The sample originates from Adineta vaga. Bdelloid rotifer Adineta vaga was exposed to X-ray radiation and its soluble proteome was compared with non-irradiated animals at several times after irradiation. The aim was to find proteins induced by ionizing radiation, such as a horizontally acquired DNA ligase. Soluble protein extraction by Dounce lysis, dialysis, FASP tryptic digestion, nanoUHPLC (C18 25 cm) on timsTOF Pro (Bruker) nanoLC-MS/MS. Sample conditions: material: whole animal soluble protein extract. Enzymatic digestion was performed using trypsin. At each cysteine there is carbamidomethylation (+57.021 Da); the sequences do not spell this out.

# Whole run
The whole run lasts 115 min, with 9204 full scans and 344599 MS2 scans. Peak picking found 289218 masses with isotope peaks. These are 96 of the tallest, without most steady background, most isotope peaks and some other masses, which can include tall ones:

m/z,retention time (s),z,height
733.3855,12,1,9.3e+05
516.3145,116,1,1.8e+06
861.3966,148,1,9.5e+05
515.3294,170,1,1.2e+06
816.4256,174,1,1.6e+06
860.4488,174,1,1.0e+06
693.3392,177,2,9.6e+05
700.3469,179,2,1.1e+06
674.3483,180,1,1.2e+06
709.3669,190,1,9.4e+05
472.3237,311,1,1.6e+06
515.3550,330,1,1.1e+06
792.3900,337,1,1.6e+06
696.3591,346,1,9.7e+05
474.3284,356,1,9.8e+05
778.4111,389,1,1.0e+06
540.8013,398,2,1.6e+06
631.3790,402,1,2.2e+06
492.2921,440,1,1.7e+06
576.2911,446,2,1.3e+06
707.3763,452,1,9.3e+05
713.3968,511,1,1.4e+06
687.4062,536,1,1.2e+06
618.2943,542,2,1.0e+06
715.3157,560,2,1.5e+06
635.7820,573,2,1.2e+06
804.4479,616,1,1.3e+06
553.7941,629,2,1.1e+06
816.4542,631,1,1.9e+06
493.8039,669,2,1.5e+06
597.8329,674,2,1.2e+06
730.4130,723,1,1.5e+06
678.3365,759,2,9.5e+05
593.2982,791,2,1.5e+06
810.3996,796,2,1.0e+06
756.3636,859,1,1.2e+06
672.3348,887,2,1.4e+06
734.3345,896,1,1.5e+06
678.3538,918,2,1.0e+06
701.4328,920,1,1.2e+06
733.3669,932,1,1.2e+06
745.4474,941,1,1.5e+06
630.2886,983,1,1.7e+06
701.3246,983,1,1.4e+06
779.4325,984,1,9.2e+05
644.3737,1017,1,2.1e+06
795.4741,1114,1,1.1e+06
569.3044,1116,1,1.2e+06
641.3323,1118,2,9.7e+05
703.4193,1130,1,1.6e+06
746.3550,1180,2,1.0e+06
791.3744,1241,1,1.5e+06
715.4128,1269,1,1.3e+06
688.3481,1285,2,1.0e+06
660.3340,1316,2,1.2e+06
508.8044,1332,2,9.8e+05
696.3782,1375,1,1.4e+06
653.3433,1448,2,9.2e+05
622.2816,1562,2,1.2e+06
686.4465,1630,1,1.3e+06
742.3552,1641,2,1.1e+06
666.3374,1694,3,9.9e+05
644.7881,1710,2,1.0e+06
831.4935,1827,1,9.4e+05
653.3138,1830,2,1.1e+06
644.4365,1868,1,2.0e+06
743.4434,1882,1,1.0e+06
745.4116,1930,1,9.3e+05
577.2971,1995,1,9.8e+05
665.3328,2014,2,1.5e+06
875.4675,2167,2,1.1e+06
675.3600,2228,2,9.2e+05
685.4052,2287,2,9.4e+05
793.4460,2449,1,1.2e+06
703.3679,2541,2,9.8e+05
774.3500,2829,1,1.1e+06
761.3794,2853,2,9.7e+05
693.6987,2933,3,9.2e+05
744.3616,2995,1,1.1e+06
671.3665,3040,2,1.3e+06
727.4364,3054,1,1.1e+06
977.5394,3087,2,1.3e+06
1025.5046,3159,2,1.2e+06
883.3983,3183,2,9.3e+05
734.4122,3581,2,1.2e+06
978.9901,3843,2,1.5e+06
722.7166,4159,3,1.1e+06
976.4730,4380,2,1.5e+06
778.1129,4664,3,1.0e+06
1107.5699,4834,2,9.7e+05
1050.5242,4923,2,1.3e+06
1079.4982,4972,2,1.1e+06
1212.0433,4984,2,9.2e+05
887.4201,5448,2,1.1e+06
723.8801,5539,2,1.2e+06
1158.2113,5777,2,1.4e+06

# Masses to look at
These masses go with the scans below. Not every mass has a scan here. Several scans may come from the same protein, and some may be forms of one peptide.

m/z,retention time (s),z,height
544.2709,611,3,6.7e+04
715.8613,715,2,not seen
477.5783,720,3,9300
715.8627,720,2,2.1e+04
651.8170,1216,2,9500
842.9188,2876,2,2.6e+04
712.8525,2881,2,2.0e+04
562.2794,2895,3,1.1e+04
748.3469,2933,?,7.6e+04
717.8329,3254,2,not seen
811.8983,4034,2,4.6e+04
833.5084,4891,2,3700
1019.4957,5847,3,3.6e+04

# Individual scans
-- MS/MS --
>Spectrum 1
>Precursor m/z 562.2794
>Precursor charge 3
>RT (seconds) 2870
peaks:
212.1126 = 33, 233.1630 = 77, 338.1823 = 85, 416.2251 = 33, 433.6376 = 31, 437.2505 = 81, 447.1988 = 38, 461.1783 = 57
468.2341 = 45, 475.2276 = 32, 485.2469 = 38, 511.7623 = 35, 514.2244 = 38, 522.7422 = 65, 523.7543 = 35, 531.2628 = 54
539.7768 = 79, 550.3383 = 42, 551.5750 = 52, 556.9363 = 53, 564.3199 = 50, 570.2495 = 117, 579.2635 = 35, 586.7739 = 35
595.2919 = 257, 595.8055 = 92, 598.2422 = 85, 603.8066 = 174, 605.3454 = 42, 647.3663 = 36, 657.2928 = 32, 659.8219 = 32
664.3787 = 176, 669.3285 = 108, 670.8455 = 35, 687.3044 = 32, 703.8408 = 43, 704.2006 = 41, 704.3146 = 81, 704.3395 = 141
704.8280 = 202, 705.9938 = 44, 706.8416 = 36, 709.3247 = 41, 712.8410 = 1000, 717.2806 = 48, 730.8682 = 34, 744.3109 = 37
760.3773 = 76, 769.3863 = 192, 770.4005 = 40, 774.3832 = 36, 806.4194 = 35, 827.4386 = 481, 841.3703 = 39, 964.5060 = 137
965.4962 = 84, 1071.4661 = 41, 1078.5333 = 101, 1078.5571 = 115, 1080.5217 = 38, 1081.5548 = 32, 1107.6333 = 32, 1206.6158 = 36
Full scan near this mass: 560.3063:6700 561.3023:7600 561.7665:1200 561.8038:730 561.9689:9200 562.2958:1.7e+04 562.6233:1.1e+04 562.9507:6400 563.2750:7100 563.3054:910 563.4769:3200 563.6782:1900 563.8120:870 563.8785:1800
Peptide call: FISMQNHYNLVYR, almost certain, 99%
From: NADP-dependent oxidoreductase domain-containing protein (OKA104_LOCUS33577, A0A814P1V1, Adineta steineri)
Peaks accounted for:
ion	m/z
y2 +YR	338.1823
y3 +V	437.2505
y4 +L	550.3383
y5 +N	664.3787
y6 +Y	827.4386
y7 +H	964.5060
y8 +N	1078.5333
y8(2+)	539.7768
y9 +Q	1206.6158
y9(2+)	603.8066
y10(2+) +M	669.3285
y11(2+) +S	712.8410
y12(2+) +I	769.3863
y8-NH3(2+)	531.2628
y9-NH3(2+)	595.2919
y11-H2O(2+)	703.8408
y11-NH3(2+)	704.3395
y12-H2O(2+)	760.3773
b6-NH3	704.3146
b7-NH3	841.3703
a2	233.1630

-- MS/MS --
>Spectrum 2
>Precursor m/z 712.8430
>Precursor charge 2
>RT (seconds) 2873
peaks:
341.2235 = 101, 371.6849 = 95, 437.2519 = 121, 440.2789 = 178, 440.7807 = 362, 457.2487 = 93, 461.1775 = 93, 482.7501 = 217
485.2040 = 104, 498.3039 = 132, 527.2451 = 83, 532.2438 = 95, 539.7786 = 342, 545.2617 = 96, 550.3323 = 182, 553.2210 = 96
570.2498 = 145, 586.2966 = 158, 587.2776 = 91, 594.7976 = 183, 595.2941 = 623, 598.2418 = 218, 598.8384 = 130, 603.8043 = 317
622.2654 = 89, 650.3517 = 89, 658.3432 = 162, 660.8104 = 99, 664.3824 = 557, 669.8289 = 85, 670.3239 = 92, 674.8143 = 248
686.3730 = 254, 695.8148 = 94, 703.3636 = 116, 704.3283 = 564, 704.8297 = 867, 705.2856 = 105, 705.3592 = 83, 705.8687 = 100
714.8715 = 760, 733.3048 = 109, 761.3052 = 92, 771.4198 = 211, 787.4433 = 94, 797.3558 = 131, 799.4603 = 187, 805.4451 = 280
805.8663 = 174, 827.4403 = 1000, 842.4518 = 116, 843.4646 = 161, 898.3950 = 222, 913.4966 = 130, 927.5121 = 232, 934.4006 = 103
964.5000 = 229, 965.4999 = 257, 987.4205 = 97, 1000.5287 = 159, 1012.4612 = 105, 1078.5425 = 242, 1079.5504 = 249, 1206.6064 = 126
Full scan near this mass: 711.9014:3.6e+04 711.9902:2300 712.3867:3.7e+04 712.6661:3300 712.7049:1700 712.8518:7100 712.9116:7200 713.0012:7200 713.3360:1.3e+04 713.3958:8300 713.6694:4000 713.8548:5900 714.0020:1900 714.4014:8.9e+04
Relative to scan 1, the neutral mass is about 260.14 Da lighter. The peaks in common include that scan's y4, y5, y6, y7, y8, y8(2+), y9 and y9(2+).
Peptide call: SMQNHYNLVYR, almost certain, 99%
From: NADP-dependent oxidoreductase domain-containing protein (OKA104_LOCUS33577, A0A814P1V1, Adineta steineri)
Peaks accounted for:
ion	m/z
y3 +VYR	437.2519
y4 +L	550.3323
y5 +N	664.3824
y6 +Y	827.4403
y7 +H	964.5000
y7(2+)	482.7501
y8 +N	1078.5425
y8(2+)	539.7786
y9 +Q	1206.6064
y9(2+)	603.8043
b4	461.1775
b5 +H	598.2418
b6 +Y	761.3052
y9-NH3(2+)	595.2941
y10-NH3(2+)	660.8104
a6	733.3048
precursor-NH3(2+)	704.3283
precursor-NH3(2+) M+1	704.8297
y7 M+1	965.4999
y8 M+1	1079.5504

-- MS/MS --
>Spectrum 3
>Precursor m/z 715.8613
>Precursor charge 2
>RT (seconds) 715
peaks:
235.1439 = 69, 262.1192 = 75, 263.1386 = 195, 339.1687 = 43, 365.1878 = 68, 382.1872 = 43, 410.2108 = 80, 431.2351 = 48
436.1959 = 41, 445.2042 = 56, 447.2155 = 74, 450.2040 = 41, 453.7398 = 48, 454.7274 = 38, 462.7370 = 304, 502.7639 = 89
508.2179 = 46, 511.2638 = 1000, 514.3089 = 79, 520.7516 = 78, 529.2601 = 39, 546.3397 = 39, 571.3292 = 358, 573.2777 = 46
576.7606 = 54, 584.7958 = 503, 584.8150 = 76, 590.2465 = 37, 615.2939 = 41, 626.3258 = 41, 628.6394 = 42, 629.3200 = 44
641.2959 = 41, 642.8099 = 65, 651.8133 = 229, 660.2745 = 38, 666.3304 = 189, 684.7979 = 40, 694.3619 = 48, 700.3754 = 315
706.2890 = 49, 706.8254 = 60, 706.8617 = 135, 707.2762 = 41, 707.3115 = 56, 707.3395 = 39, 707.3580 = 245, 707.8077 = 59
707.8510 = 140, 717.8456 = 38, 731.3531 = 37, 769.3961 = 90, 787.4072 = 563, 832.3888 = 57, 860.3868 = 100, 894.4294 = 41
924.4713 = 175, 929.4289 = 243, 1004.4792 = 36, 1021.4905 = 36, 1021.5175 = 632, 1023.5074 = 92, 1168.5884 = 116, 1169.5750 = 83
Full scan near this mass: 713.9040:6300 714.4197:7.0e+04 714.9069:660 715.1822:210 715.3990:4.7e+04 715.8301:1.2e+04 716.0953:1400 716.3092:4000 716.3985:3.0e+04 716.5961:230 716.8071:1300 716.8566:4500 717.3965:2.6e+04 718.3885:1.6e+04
Peptide call: VYFPHSEGPNRK, almost certain, 99%
From: NADP-dependent oxidoreductase domain-containing protein (OKA104_LOCUS33577, A0A814P1V1, Adineta steineri)
Peaks accounted for:
ion	m/z
y4	514.3089
y5 +G	571.3292
y6 +E	700.3754
y7 +S	787.4072
y8 +H	924.4713
y8(2+)	462.7370
y9 +P	1021.5175
y9(2+)	511.2638
y10 +F	1168.5884
y10(2+)	584.7958
y11(2+) +Y	666.3304
b2 +VY	263.1386
b3 +F	410.2108
b6 +PHS	731.3531
b7 +E	860.3868
b11(2+)	642.8099
y7-H2O	769.3961
b8-H2O(2+)	450.2040
a2	235.1439
precursor-H2O(2+)	706.8617
precursor-NH3(2+)	707.3580
internal FPH	382.1872
internal PHSEG	508.2179

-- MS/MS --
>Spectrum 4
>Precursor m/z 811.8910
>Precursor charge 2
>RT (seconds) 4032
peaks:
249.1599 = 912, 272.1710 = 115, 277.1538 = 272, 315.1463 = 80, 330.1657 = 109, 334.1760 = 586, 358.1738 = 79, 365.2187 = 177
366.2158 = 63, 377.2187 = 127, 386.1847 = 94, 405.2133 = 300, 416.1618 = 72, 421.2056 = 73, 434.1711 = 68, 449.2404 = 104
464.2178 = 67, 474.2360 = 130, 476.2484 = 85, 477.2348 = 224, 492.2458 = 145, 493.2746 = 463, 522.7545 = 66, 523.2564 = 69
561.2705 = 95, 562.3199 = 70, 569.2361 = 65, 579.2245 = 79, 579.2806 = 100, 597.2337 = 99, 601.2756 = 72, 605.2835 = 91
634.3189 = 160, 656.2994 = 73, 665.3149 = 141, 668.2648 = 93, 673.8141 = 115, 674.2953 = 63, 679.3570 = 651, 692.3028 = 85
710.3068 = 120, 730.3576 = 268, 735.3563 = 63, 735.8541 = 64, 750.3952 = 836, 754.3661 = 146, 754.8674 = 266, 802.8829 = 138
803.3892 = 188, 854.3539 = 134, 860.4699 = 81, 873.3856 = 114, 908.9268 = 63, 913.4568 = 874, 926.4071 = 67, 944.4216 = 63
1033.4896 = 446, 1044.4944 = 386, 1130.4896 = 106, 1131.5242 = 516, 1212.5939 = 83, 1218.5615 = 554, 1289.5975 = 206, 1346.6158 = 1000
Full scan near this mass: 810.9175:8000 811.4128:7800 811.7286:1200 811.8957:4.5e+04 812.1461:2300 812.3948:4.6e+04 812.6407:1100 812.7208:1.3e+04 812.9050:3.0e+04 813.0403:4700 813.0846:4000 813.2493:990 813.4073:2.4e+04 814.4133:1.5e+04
Peptide call: YIGASSMYAWQFAK, almost certain, 99%
From: NADP-dependent oxidoreductase domain-containing protein (OKA104_LOCUS33577, A0A814P1V1, Adineta steineri)
Peaks accounted for:
ion	m/z
y3 +FAK	365.2187
y4 +Q	493.2746
y5 +W	679.3570
y6 +A	750.3952
y7 +Y	913.4568
y8 +M	1044.4944
y8(2+)	522.7545
y9 +S	1131.5242
y10 +S	1218.5615
y11 +A	1289.5975
y12 +G	1346.6158
y12(2+)	673.8141
y13(2+) +I	730.3576
b2 +YI	277.1538
b3 +G	334.1760
b4 +A	405.2133
b5 +S	492.2458
b6 +S	579.2806
b7 +M	710.3068
b8 +Y	873.3856
b9 +A	944.4216
b10 +W	1130.4896
y4-NH3	476.2484
y10-NH3(2+)	601.2756
b5-H2O	474.2360
b6-H2O	561.2705
b7-H2O	692.3028
b9-H2O	926.4071
a2	249.1599
a4	377.2187
precursor-H2O(2+)	802.8829
internal WQ	315.1463
internal AWQ	386.1847
y8(2+) M+1	523.2564
precursor-H2O(2+) M+1	803.3892

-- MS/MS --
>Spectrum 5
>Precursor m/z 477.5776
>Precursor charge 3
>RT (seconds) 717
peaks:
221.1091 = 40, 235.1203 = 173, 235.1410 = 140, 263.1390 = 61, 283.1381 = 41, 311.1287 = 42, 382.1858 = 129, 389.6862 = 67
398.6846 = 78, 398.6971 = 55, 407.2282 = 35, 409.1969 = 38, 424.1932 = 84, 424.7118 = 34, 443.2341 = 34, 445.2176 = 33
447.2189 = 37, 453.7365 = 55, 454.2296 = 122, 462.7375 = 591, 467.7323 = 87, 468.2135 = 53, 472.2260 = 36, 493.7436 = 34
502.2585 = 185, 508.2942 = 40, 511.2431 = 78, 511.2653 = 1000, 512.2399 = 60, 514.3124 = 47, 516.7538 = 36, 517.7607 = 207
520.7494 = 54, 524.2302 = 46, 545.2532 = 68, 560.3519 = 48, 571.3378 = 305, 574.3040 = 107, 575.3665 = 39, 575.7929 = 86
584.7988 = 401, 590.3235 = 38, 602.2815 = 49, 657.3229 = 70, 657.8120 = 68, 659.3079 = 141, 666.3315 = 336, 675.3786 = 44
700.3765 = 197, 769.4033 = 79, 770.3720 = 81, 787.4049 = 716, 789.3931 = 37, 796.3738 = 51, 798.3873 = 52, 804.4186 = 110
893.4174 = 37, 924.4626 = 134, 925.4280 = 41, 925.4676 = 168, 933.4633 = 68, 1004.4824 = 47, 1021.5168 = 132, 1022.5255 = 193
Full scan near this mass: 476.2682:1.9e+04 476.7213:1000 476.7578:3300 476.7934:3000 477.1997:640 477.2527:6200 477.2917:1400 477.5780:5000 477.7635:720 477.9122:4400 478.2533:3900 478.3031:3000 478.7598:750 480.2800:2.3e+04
Same neutral mass as scan 3, at another charge and at about the same time. The peaks in common include scan 3's y6, y7, y8, y8(2+), y9, y9(2+), y10(2+) and y11(2+).
Peptide call: VYFPHSEGPNRK, almost certain, 99%
From: NADP-dependent oxidoreductase domain-containing protein (OKA104_LOCUS33577, A0A814P1V1, Adineta steineri)
Peaks accounted for:
ion	m/z
y4	514.3124
y5 +G	571.3378
y6 +E	700.3765
y7 +S	787.4049
y8 +H	924.4626
y8(2+)	462.7375
y9 +P	1021.5168
y9(2+)	511.2653
y10(2+) +F	584.7988
y11(2+) +Y	666.3315
b2 +VY	263.1390
y7-H2O	769.4033
y7-NH3	770.3720
y8-H2O(2+)	453.7365
y8-NH3(2+)	454.2296
y9-NH3	1004.4824
y9-H2O(2+)	502.2585
y10-H2O(2+)	575.7929
y11-H2O(2+)	657.3229
y11-NH3(2+)	657.8120
a2	235.1410
internal PH	235.1203
internal FPH	382.1858
internal YFPH	545.2532

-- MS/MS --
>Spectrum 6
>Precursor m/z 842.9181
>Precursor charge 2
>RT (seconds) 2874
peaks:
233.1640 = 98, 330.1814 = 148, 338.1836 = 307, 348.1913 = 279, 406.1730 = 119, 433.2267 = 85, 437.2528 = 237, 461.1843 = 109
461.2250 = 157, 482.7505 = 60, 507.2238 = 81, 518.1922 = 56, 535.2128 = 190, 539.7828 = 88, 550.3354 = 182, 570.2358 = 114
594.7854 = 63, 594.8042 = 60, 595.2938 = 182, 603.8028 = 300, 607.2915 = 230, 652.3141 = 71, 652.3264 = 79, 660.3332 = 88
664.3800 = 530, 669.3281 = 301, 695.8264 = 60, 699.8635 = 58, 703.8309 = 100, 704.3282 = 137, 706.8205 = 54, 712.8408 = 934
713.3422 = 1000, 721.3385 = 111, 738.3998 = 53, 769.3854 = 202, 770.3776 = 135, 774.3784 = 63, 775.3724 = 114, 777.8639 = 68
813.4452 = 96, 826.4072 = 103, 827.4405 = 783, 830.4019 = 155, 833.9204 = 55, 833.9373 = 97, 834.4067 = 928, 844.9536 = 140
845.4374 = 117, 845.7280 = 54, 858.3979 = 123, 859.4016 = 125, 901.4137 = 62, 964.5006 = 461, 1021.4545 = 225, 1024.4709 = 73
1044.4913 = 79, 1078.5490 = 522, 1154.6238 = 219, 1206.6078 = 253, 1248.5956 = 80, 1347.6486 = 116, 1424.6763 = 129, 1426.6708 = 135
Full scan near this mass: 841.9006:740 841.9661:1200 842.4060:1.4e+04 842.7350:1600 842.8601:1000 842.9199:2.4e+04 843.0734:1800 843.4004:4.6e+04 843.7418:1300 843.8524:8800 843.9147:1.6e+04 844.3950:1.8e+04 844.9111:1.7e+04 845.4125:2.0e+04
Same neutral mass as scan 1, at another charge and at about the same time. The peaks in common include that scan's y7, y8, y8(2+), y9, y9(2+), y10(2+), y11(2+) and y12(2+).
Peptide call: FISMQNHYNLVYR, almost certain, 99%
From: NADP-dependent oxidoreductase domain-containing protein (OKA104_LOCUS33577, A0A814P1V1, Adineta steineri)
Peaks accounted for:
ion	m/z
y2 +YR	338.1836
y3 +V	437.2528
y4 +L	550.3354
y5 +N	664.3800
y6 +Y	827.4405
y7 +H	964.5006
y7(2+)	482.7505
y8 +N	1078.5490
y8(2+)	539.7828
y9 +Q	1206.6078
y9(2+)	603.8028
y10(2+) +M	669.3281
y11 +S	1424.6763
y11(2+)	712.8408
y12(2+) +I	769.3854
b3 +FIS	348.1913
b5 +MQ	607.2915
b6 +N	721.3385
b7 +H	858.3979
b8 +Y	1021.4545
b10 +NL	1248.5956
b11 +V	1347.6486
y9-NH3(2+)	595.2938
y11-H2O(2+)	703.8309
y11-NH3(2+)	704.3282
b3-H2O	330.1814
b4-H2O	461.2250
a2	233.1640
a7	830.4019
precursor-H2O(2+)	833.9204
precursor-NH3(2+)	834.4067
internal SMQN	461.1843
y11(2+) M+1	713.3422
b7 M+1	859.4016

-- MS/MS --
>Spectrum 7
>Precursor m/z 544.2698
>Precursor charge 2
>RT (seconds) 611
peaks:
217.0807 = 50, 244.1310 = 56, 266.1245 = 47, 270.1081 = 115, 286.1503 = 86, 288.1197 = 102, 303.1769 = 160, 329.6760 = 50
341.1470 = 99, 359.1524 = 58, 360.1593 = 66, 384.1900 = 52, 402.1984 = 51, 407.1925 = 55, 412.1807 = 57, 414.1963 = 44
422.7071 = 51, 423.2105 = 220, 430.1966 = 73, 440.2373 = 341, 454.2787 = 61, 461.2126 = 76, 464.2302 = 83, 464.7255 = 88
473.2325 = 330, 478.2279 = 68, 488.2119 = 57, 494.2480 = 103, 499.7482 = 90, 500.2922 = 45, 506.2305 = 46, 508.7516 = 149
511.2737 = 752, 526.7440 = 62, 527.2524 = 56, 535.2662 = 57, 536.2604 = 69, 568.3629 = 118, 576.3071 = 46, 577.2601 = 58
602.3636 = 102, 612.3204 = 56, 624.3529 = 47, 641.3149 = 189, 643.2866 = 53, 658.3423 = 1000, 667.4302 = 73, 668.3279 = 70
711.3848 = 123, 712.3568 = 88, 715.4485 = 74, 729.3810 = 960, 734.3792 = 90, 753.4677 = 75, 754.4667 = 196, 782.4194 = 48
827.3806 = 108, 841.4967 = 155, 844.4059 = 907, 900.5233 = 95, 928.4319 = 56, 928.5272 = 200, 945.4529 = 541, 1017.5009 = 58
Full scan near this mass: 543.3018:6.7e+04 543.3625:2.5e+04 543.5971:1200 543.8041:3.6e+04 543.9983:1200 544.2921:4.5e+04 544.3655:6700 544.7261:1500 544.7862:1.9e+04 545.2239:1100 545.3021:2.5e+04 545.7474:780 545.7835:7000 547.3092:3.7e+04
Peptide call: AATDAFAHQR, almost certain, 99%
From: NADP-dependent oxidoreductase domain-containing protein (OKA104_LOCUS33577, A0A814P1V1, Adineta steineri)
Peaks accounted for:
ion	m/z
y2 +QR	303.1769
y3 +H	440.2373
y4 +A	511.2737
y5 +F	658.3423
y5(2+)	329.6760
y6 +A	729.3810
y7 +D	844.4059
y7(2+)	422.7071
y8 +T	945.4529
y8(2+)	473.2325
y9(2+) +A	508.7516
b3 +AAT	244.1310
b4 +D	359.1524
b5 +A	430.1966
b6 +F	577.2601
y2-NH3	286.1503
y3-NH3	423.2105
y4-NH3	494.2480
y5-NH3	641.3149
y6-NH3	712.3568
y7-NH3	827.3806
y7-NH3(2+)	414.1963
y8-NH3	928.4319
y8-H2O(2+)	464.2302
y8-NH3(2+)	464.7255
y9-H2O(2+)	499.7482
b4-H2O	341.1470
b5-H2O	412.1807
a5	402.1984
precursor-H2O(2+)	535.2662
internal TD	217.0807
internal HQ	266.1245
internal ATD-H2O	270.1081
internal ATD	288.1197

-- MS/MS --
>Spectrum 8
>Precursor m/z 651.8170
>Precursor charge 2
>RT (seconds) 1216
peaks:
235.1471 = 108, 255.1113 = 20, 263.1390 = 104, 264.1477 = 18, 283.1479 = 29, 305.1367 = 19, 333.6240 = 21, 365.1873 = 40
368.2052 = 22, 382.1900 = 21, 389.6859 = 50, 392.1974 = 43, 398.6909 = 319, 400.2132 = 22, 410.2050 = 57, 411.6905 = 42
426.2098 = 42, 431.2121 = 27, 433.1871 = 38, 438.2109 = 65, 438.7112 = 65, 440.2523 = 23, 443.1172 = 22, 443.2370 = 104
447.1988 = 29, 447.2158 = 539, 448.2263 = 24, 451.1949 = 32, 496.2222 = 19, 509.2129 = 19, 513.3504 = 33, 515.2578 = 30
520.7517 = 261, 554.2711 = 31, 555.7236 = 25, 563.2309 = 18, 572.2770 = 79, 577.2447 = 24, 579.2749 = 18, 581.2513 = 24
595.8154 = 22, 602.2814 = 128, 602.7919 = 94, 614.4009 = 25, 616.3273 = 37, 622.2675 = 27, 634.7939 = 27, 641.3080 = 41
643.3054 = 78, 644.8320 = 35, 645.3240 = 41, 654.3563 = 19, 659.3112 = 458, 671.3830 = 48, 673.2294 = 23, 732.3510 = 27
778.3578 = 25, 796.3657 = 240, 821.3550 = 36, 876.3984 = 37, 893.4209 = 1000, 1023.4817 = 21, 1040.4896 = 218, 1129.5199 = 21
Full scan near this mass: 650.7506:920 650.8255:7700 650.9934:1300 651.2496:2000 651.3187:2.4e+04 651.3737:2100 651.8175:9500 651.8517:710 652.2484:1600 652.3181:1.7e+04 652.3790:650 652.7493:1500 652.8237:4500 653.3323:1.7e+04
Compared with scan 3, this peptide measures about 128.09 Da lighter. Recurring here: that scan's b2 and b3. Moved by the same mass, divided by the ion's charge: scan 3's y5 to 443.2370 (y4 here), y6 to 572.2770 (y5 here), y7 to 659.3112 (y6 here), y8 to 796.3657 (y7 here), y8(2+) to 398.6909 (y7(2+) here).
Peptide call: VYFPHSEGPNR, almost certain, 99%
From: NADP-dependent oxidoreductase domain-containing protein (OKA104_LOCUS33577, A0A814P1V1, Adineta steineri)
Peaks accounted for:
ion	m/z
y4	443.2370
y5 +E	572.2770
y6 +S	659.3112
y7 +H	796.3657
y7(2+)	398.6909
y8 +P	893.4209
y8(2+)	447.2158
y9 +F	1040.4896
y9(2+)	520.7517
y10(2+) +Y	602.2814
b2 +VY	263.1390
b3 +F	410.2050
y3-H2O	368.2052
y4-NH3	426.2098
y5-H2O	554.2711
y6-H2O	641.3080
y7-H2O	778.3578
y7-H2O(2+)	389.6859
y8-NH3	876.3984
y8-H2O(2+)	438.2109
b3-H2O	392.1974
a2	235.1471
precursor-NH3(2+)	643.3054
internal FPH	382.1900
internal PHSE	451.1949
y8-H2O(2+) M+1	438.7112

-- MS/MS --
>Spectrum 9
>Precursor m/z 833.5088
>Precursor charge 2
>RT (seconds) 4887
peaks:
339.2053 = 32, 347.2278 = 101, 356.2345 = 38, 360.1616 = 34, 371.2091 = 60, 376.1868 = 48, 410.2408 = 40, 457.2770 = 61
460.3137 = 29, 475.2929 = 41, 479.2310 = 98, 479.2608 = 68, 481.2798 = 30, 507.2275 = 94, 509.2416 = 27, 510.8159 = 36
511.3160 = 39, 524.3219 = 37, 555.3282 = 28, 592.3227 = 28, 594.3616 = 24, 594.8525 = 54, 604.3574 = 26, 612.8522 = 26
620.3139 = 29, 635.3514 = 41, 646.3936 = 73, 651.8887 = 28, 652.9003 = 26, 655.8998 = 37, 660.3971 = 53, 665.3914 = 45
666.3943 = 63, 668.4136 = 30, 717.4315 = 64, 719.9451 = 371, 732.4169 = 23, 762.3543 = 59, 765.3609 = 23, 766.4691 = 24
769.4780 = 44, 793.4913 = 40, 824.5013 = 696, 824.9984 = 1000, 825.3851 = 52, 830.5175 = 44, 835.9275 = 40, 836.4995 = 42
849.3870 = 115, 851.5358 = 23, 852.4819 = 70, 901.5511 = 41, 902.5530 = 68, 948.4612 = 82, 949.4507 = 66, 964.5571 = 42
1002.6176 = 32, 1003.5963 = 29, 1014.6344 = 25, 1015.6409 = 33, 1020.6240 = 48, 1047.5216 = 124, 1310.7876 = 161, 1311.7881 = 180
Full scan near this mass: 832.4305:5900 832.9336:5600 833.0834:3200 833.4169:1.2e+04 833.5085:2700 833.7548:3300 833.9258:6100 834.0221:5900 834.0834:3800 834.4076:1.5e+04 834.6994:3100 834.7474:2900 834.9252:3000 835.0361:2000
Peptide call: QVKPAQLALAWLLSK, more likely than not, 65%; QVKPAQLALAWILSK, less likely, 35%
From: NADP-dependent oxidoreductase domain-containing protein (OKA104_LOCUS33577, A0A814P1V1, Adineta steineri)
Peaks accounted for (best match):
ion	m/z
y3 +LSK	347.2278
y4 +L	460.3137
y5 +W	646.3936
y6 +A	717.4315
y7 +L	830.5175
y8 +A	901.5511
y9 +L	1014.6344
y12 +PAQ	1310.7876
y12(2+)	655.8998
y13(2+) +K	719.9451
y14(2+) +V	769.4780
b3 +QVK	356.2345
b5 +PA	524.3219
b8 +QLA	836.4995
b9(2+) +L	475.2929
b10 +A	1020.6240
b10(2+)	510.8159
b12(2+) +WL	660.3971
b3-NH3	339.2053
b6-NH3	635.3514
b8-NH3(2+)	410.2408
b10-H2O	1002.6176
b10-NH3	1003.5963
b11-H2O(2+)	594.8525
b12-NH3(2+)	651.8887
precursor-H2O(2+)	824.5013
precursor-NH3(2+)	824.9984
internal LAW	371.2091
internal PAQLA	481.2798
internal PAQLAL	594.3616
b10(2+) M+1	511.3160
y12 M+1	1311.7881

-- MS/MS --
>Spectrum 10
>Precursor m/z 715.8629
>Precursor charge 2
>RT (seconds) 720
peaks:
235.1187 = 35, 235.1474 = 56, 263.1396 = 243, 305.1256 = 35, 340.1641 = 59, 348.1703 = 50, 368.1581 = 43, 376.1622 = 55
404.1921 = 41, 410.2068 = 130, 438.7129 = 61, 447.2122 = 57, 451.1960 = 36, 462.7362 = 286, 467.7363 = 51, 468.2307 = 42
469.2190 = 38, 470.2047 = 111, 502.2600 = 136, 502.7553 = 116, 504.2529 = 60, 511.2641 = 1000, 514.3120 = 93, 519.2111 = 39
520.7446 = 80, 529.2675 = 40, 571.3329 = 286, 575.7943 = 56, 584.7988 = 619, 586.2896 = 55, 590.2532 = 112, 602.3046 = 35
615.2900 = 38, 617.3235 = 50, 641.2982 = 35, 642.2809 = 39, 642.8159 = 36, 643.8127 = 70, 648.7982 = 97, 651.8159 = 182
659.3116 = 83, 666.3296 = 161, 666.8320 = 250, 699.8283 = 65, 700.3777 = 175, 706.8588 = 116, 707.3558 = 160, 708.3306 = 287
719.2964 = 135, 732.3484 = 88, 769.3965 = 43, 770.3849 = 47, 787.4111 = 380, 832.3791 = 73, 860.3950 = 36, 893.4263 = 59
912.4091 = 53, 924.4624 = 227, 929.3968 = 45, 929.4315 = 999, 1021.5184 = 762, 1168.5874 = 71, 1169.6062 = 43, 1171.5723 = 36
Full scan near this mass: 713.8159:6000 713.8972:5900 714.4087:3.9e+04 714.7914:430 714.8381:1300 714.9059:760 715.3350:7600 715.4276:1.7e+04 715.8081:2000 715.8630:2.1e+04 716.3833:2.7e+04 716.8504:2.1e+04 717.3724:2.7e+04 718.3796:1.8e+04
Same neutral mass as scan 5, at another charge and at about the same time. Recurring here: scan 5's y6, y7, y8, y8(2+), y9, y9(2+), y10(2+) and y11(2+).
Peptide call: VYFPHSEGPNRK, almost certain, 99%
From: NADP-dependent oxidoreductase domain-containing protein (OKA104_LOCUS33577, A0A814P1V1, Adineta steineri)
Peaks accounted for:
ion	m/z
y4	514.3120
y5 +G	571.3329
y6 +E	700.3777
y7 +S	787.4111
y8 +H	924.4624
y8(2+)	462.7362
y9 +P	1021.5184
y9(2+)	511.2641
y10 +F	1168.5874
y10(2+)	584.7988
y11(2+) +Y	666.3296
b2 +VY	263.1396
b3 +F	410.2068
b7	860.3950
b11(2+)	642.8159
y7-H2O	769.3965
y7-NH3	770.3849
y9-H2O(2+)	502.2600
y9-NH3(2+)	502.7553
y10-H2O(2+)	575.7943
a2	235.1474
precursor-H2O(2+)	706.8588
precursor-NH3(2+)	707.3558
internal PH	235.1187
internal PHSE	451.1960
internal FPHS	469.2190
y11(2+) M+1	666.8320

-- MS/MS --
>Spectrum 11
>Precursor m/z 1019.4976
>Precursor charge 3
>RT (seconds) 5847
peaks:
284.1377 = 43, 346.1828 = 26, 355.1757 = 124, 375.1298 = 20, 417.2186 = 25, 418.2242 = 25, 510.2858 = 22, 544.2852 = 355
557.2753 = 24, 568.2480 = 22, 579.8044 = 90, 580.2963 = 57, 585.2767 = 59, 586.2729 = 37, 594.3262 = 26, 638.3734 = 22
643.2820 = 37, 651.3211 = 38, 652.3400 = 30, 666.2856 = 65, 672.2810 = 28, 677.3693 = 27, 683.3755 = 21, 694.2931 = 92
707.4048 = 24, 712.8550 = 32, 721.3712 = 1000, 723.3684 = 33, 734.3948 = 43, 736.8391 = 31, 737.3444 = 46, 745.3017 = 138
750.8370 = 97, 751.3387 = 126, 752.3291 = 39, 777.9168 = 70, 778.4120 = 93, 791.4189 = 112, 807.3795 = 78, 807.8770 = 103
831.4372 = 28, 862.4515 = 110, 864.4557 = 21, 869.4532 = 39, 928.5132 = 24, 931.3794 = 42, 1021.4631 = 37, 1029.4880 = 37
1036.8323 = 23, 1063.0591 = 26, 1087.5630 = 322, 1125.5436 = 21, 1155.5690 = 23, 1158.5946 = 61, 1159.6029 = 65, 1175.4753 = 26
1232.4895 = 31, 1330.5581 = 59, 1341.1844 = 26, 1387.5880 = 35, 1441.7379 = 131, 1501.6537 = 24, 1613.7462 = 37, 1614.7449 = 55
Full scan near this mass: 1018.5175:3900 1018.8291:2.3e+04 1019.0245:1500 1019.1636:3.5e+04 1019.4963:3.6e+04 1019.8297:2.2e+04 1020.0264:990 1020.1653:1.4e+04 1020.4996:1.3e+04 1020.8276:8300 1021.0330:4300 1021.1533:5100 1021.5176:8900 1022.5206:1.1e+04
Peptide call: no peptide assigned

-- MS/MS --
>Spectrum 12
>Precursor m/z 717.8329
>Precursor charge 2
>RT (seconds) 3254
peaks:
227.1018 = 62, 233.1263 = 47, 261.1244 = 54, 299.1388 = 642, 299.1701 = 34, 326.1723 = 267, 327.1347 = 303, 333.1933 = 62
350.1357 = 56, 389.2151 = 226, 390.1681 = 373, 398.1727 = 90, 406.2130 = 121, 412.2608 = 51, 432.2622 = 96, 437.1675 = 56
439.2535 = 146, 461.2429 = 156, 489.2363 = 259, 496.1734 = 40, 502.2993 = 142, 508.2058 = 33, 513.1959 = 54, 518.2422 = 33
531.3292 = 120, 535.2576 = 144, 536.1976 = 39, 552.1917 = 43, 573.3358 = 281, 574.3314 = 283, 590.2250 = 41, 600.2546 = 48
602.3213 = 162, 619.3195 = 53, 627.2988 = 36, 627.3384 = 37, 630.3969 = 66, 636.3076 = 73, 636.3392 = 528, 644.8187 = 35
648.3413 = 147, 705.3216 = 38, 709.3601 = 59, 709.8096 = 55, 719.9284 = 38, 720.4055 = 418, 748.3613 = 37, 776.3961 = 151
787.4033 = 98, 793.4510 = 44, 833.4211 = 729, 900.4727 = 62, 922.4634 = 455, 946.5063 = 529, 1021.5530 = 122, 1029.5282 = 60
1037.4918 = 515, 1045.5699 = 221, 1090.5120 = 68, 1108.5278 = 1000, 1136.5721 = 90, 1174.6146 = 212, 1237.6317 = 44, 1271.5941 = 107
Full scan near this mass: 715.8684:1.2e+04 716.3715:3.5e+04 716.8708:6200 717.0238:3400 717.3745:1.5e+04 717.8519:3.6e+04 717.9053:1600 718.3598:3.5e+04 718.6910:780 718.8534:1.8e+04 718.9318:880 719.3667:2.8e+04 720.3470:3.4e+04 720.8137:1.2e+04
Peptide call: YYADSDFAIVDR, almost certain, 99%
From: NADP-dependent oxidoreductase domain-containing protein (OKA104_LOCUS33577, A0A814P1V1, Adineta steineri)
Peaks accounted for:
ion	m/z
y3 +VDR	389.2151
y4 +I	502.2993
y5 +A	573.3358
y6 +F	720.4055
y8 +SD	922.4634
y9 +D	1037.4918
y10 +A	1108.5278
y11 +Y	1271.5941
b2 +YY	327.1347
b3 +A	398.1727
b4 +D	513.1959
y10-H2O	1090.5120
y11-H2O(2+)	627.2988
a2	299.1388
internal YAD	350.1357
internal YADS	437.1675

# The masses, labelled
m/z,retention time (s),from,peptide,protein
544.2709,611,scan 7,AATDAFAHQR,NADP-dependent oxidoreductase domain-containing protein (A0A814P1V1)
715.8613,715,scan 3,VYFPHSEGPNRK,NADP-dependent oxidoreductase domain-containing protein (A0A814P1V1)
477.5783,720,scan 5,VYFPHSEGPNRK,NADP-dependent oxidoreductase domain-containing protein (A0A814P1V1)
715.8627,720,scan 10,VYFPHSEGPNRK,NADP-dependent oxidoreductase domain-containing protein (A0A814P1V1)
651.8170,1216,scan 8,VYFPHSEGPNR,NADP-dependent oxidoreductase domain-containing protein (A0A814P1V1)
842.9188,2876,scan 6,FISMQNHYNLVYR,NADP-dependent oxidoreductase domain-containing protein (A0A814P1V1)
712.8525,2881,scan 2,SMQNHYNLVYR,NADP-dependent oxidoreductase domain-containing protein (A0A814P1V1)
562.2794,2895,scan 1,FISMQNHYNLVYR,NADP-dependent oxidoreductase domain-containing protein (A0A814P1V1)
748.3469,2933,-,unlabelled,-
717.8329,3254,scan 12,YYADSDFAIVDR,NADP-dependent oxidoreductase domain-containing protein (A0A814P1V1)
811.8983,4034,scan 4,YIGASSMYAWQFAK,NADP-dependent oxidoreductase domain-containing protein (A0A814P1V1)
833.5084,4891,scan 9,QVKPAQLALAWLLSK (I or L uncertain),NADP-dependent oxidoreductase domain-containing protein (A0A814P1V1)
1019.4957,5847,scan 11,unlabelled,-

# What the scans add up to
- Scans 1, 2, 3, 4, 5, 6, 7, 8, 9, 10 and 12: 8 peptides of NADP-dependent oxidoreductase domain-containing protein (OKA104_LOCUS33577, A0A814P1V1, Adineta steineri). These scans cover residues 106-117, 135-148, 161-173, 224-245 and 254-268 of its 316 residues.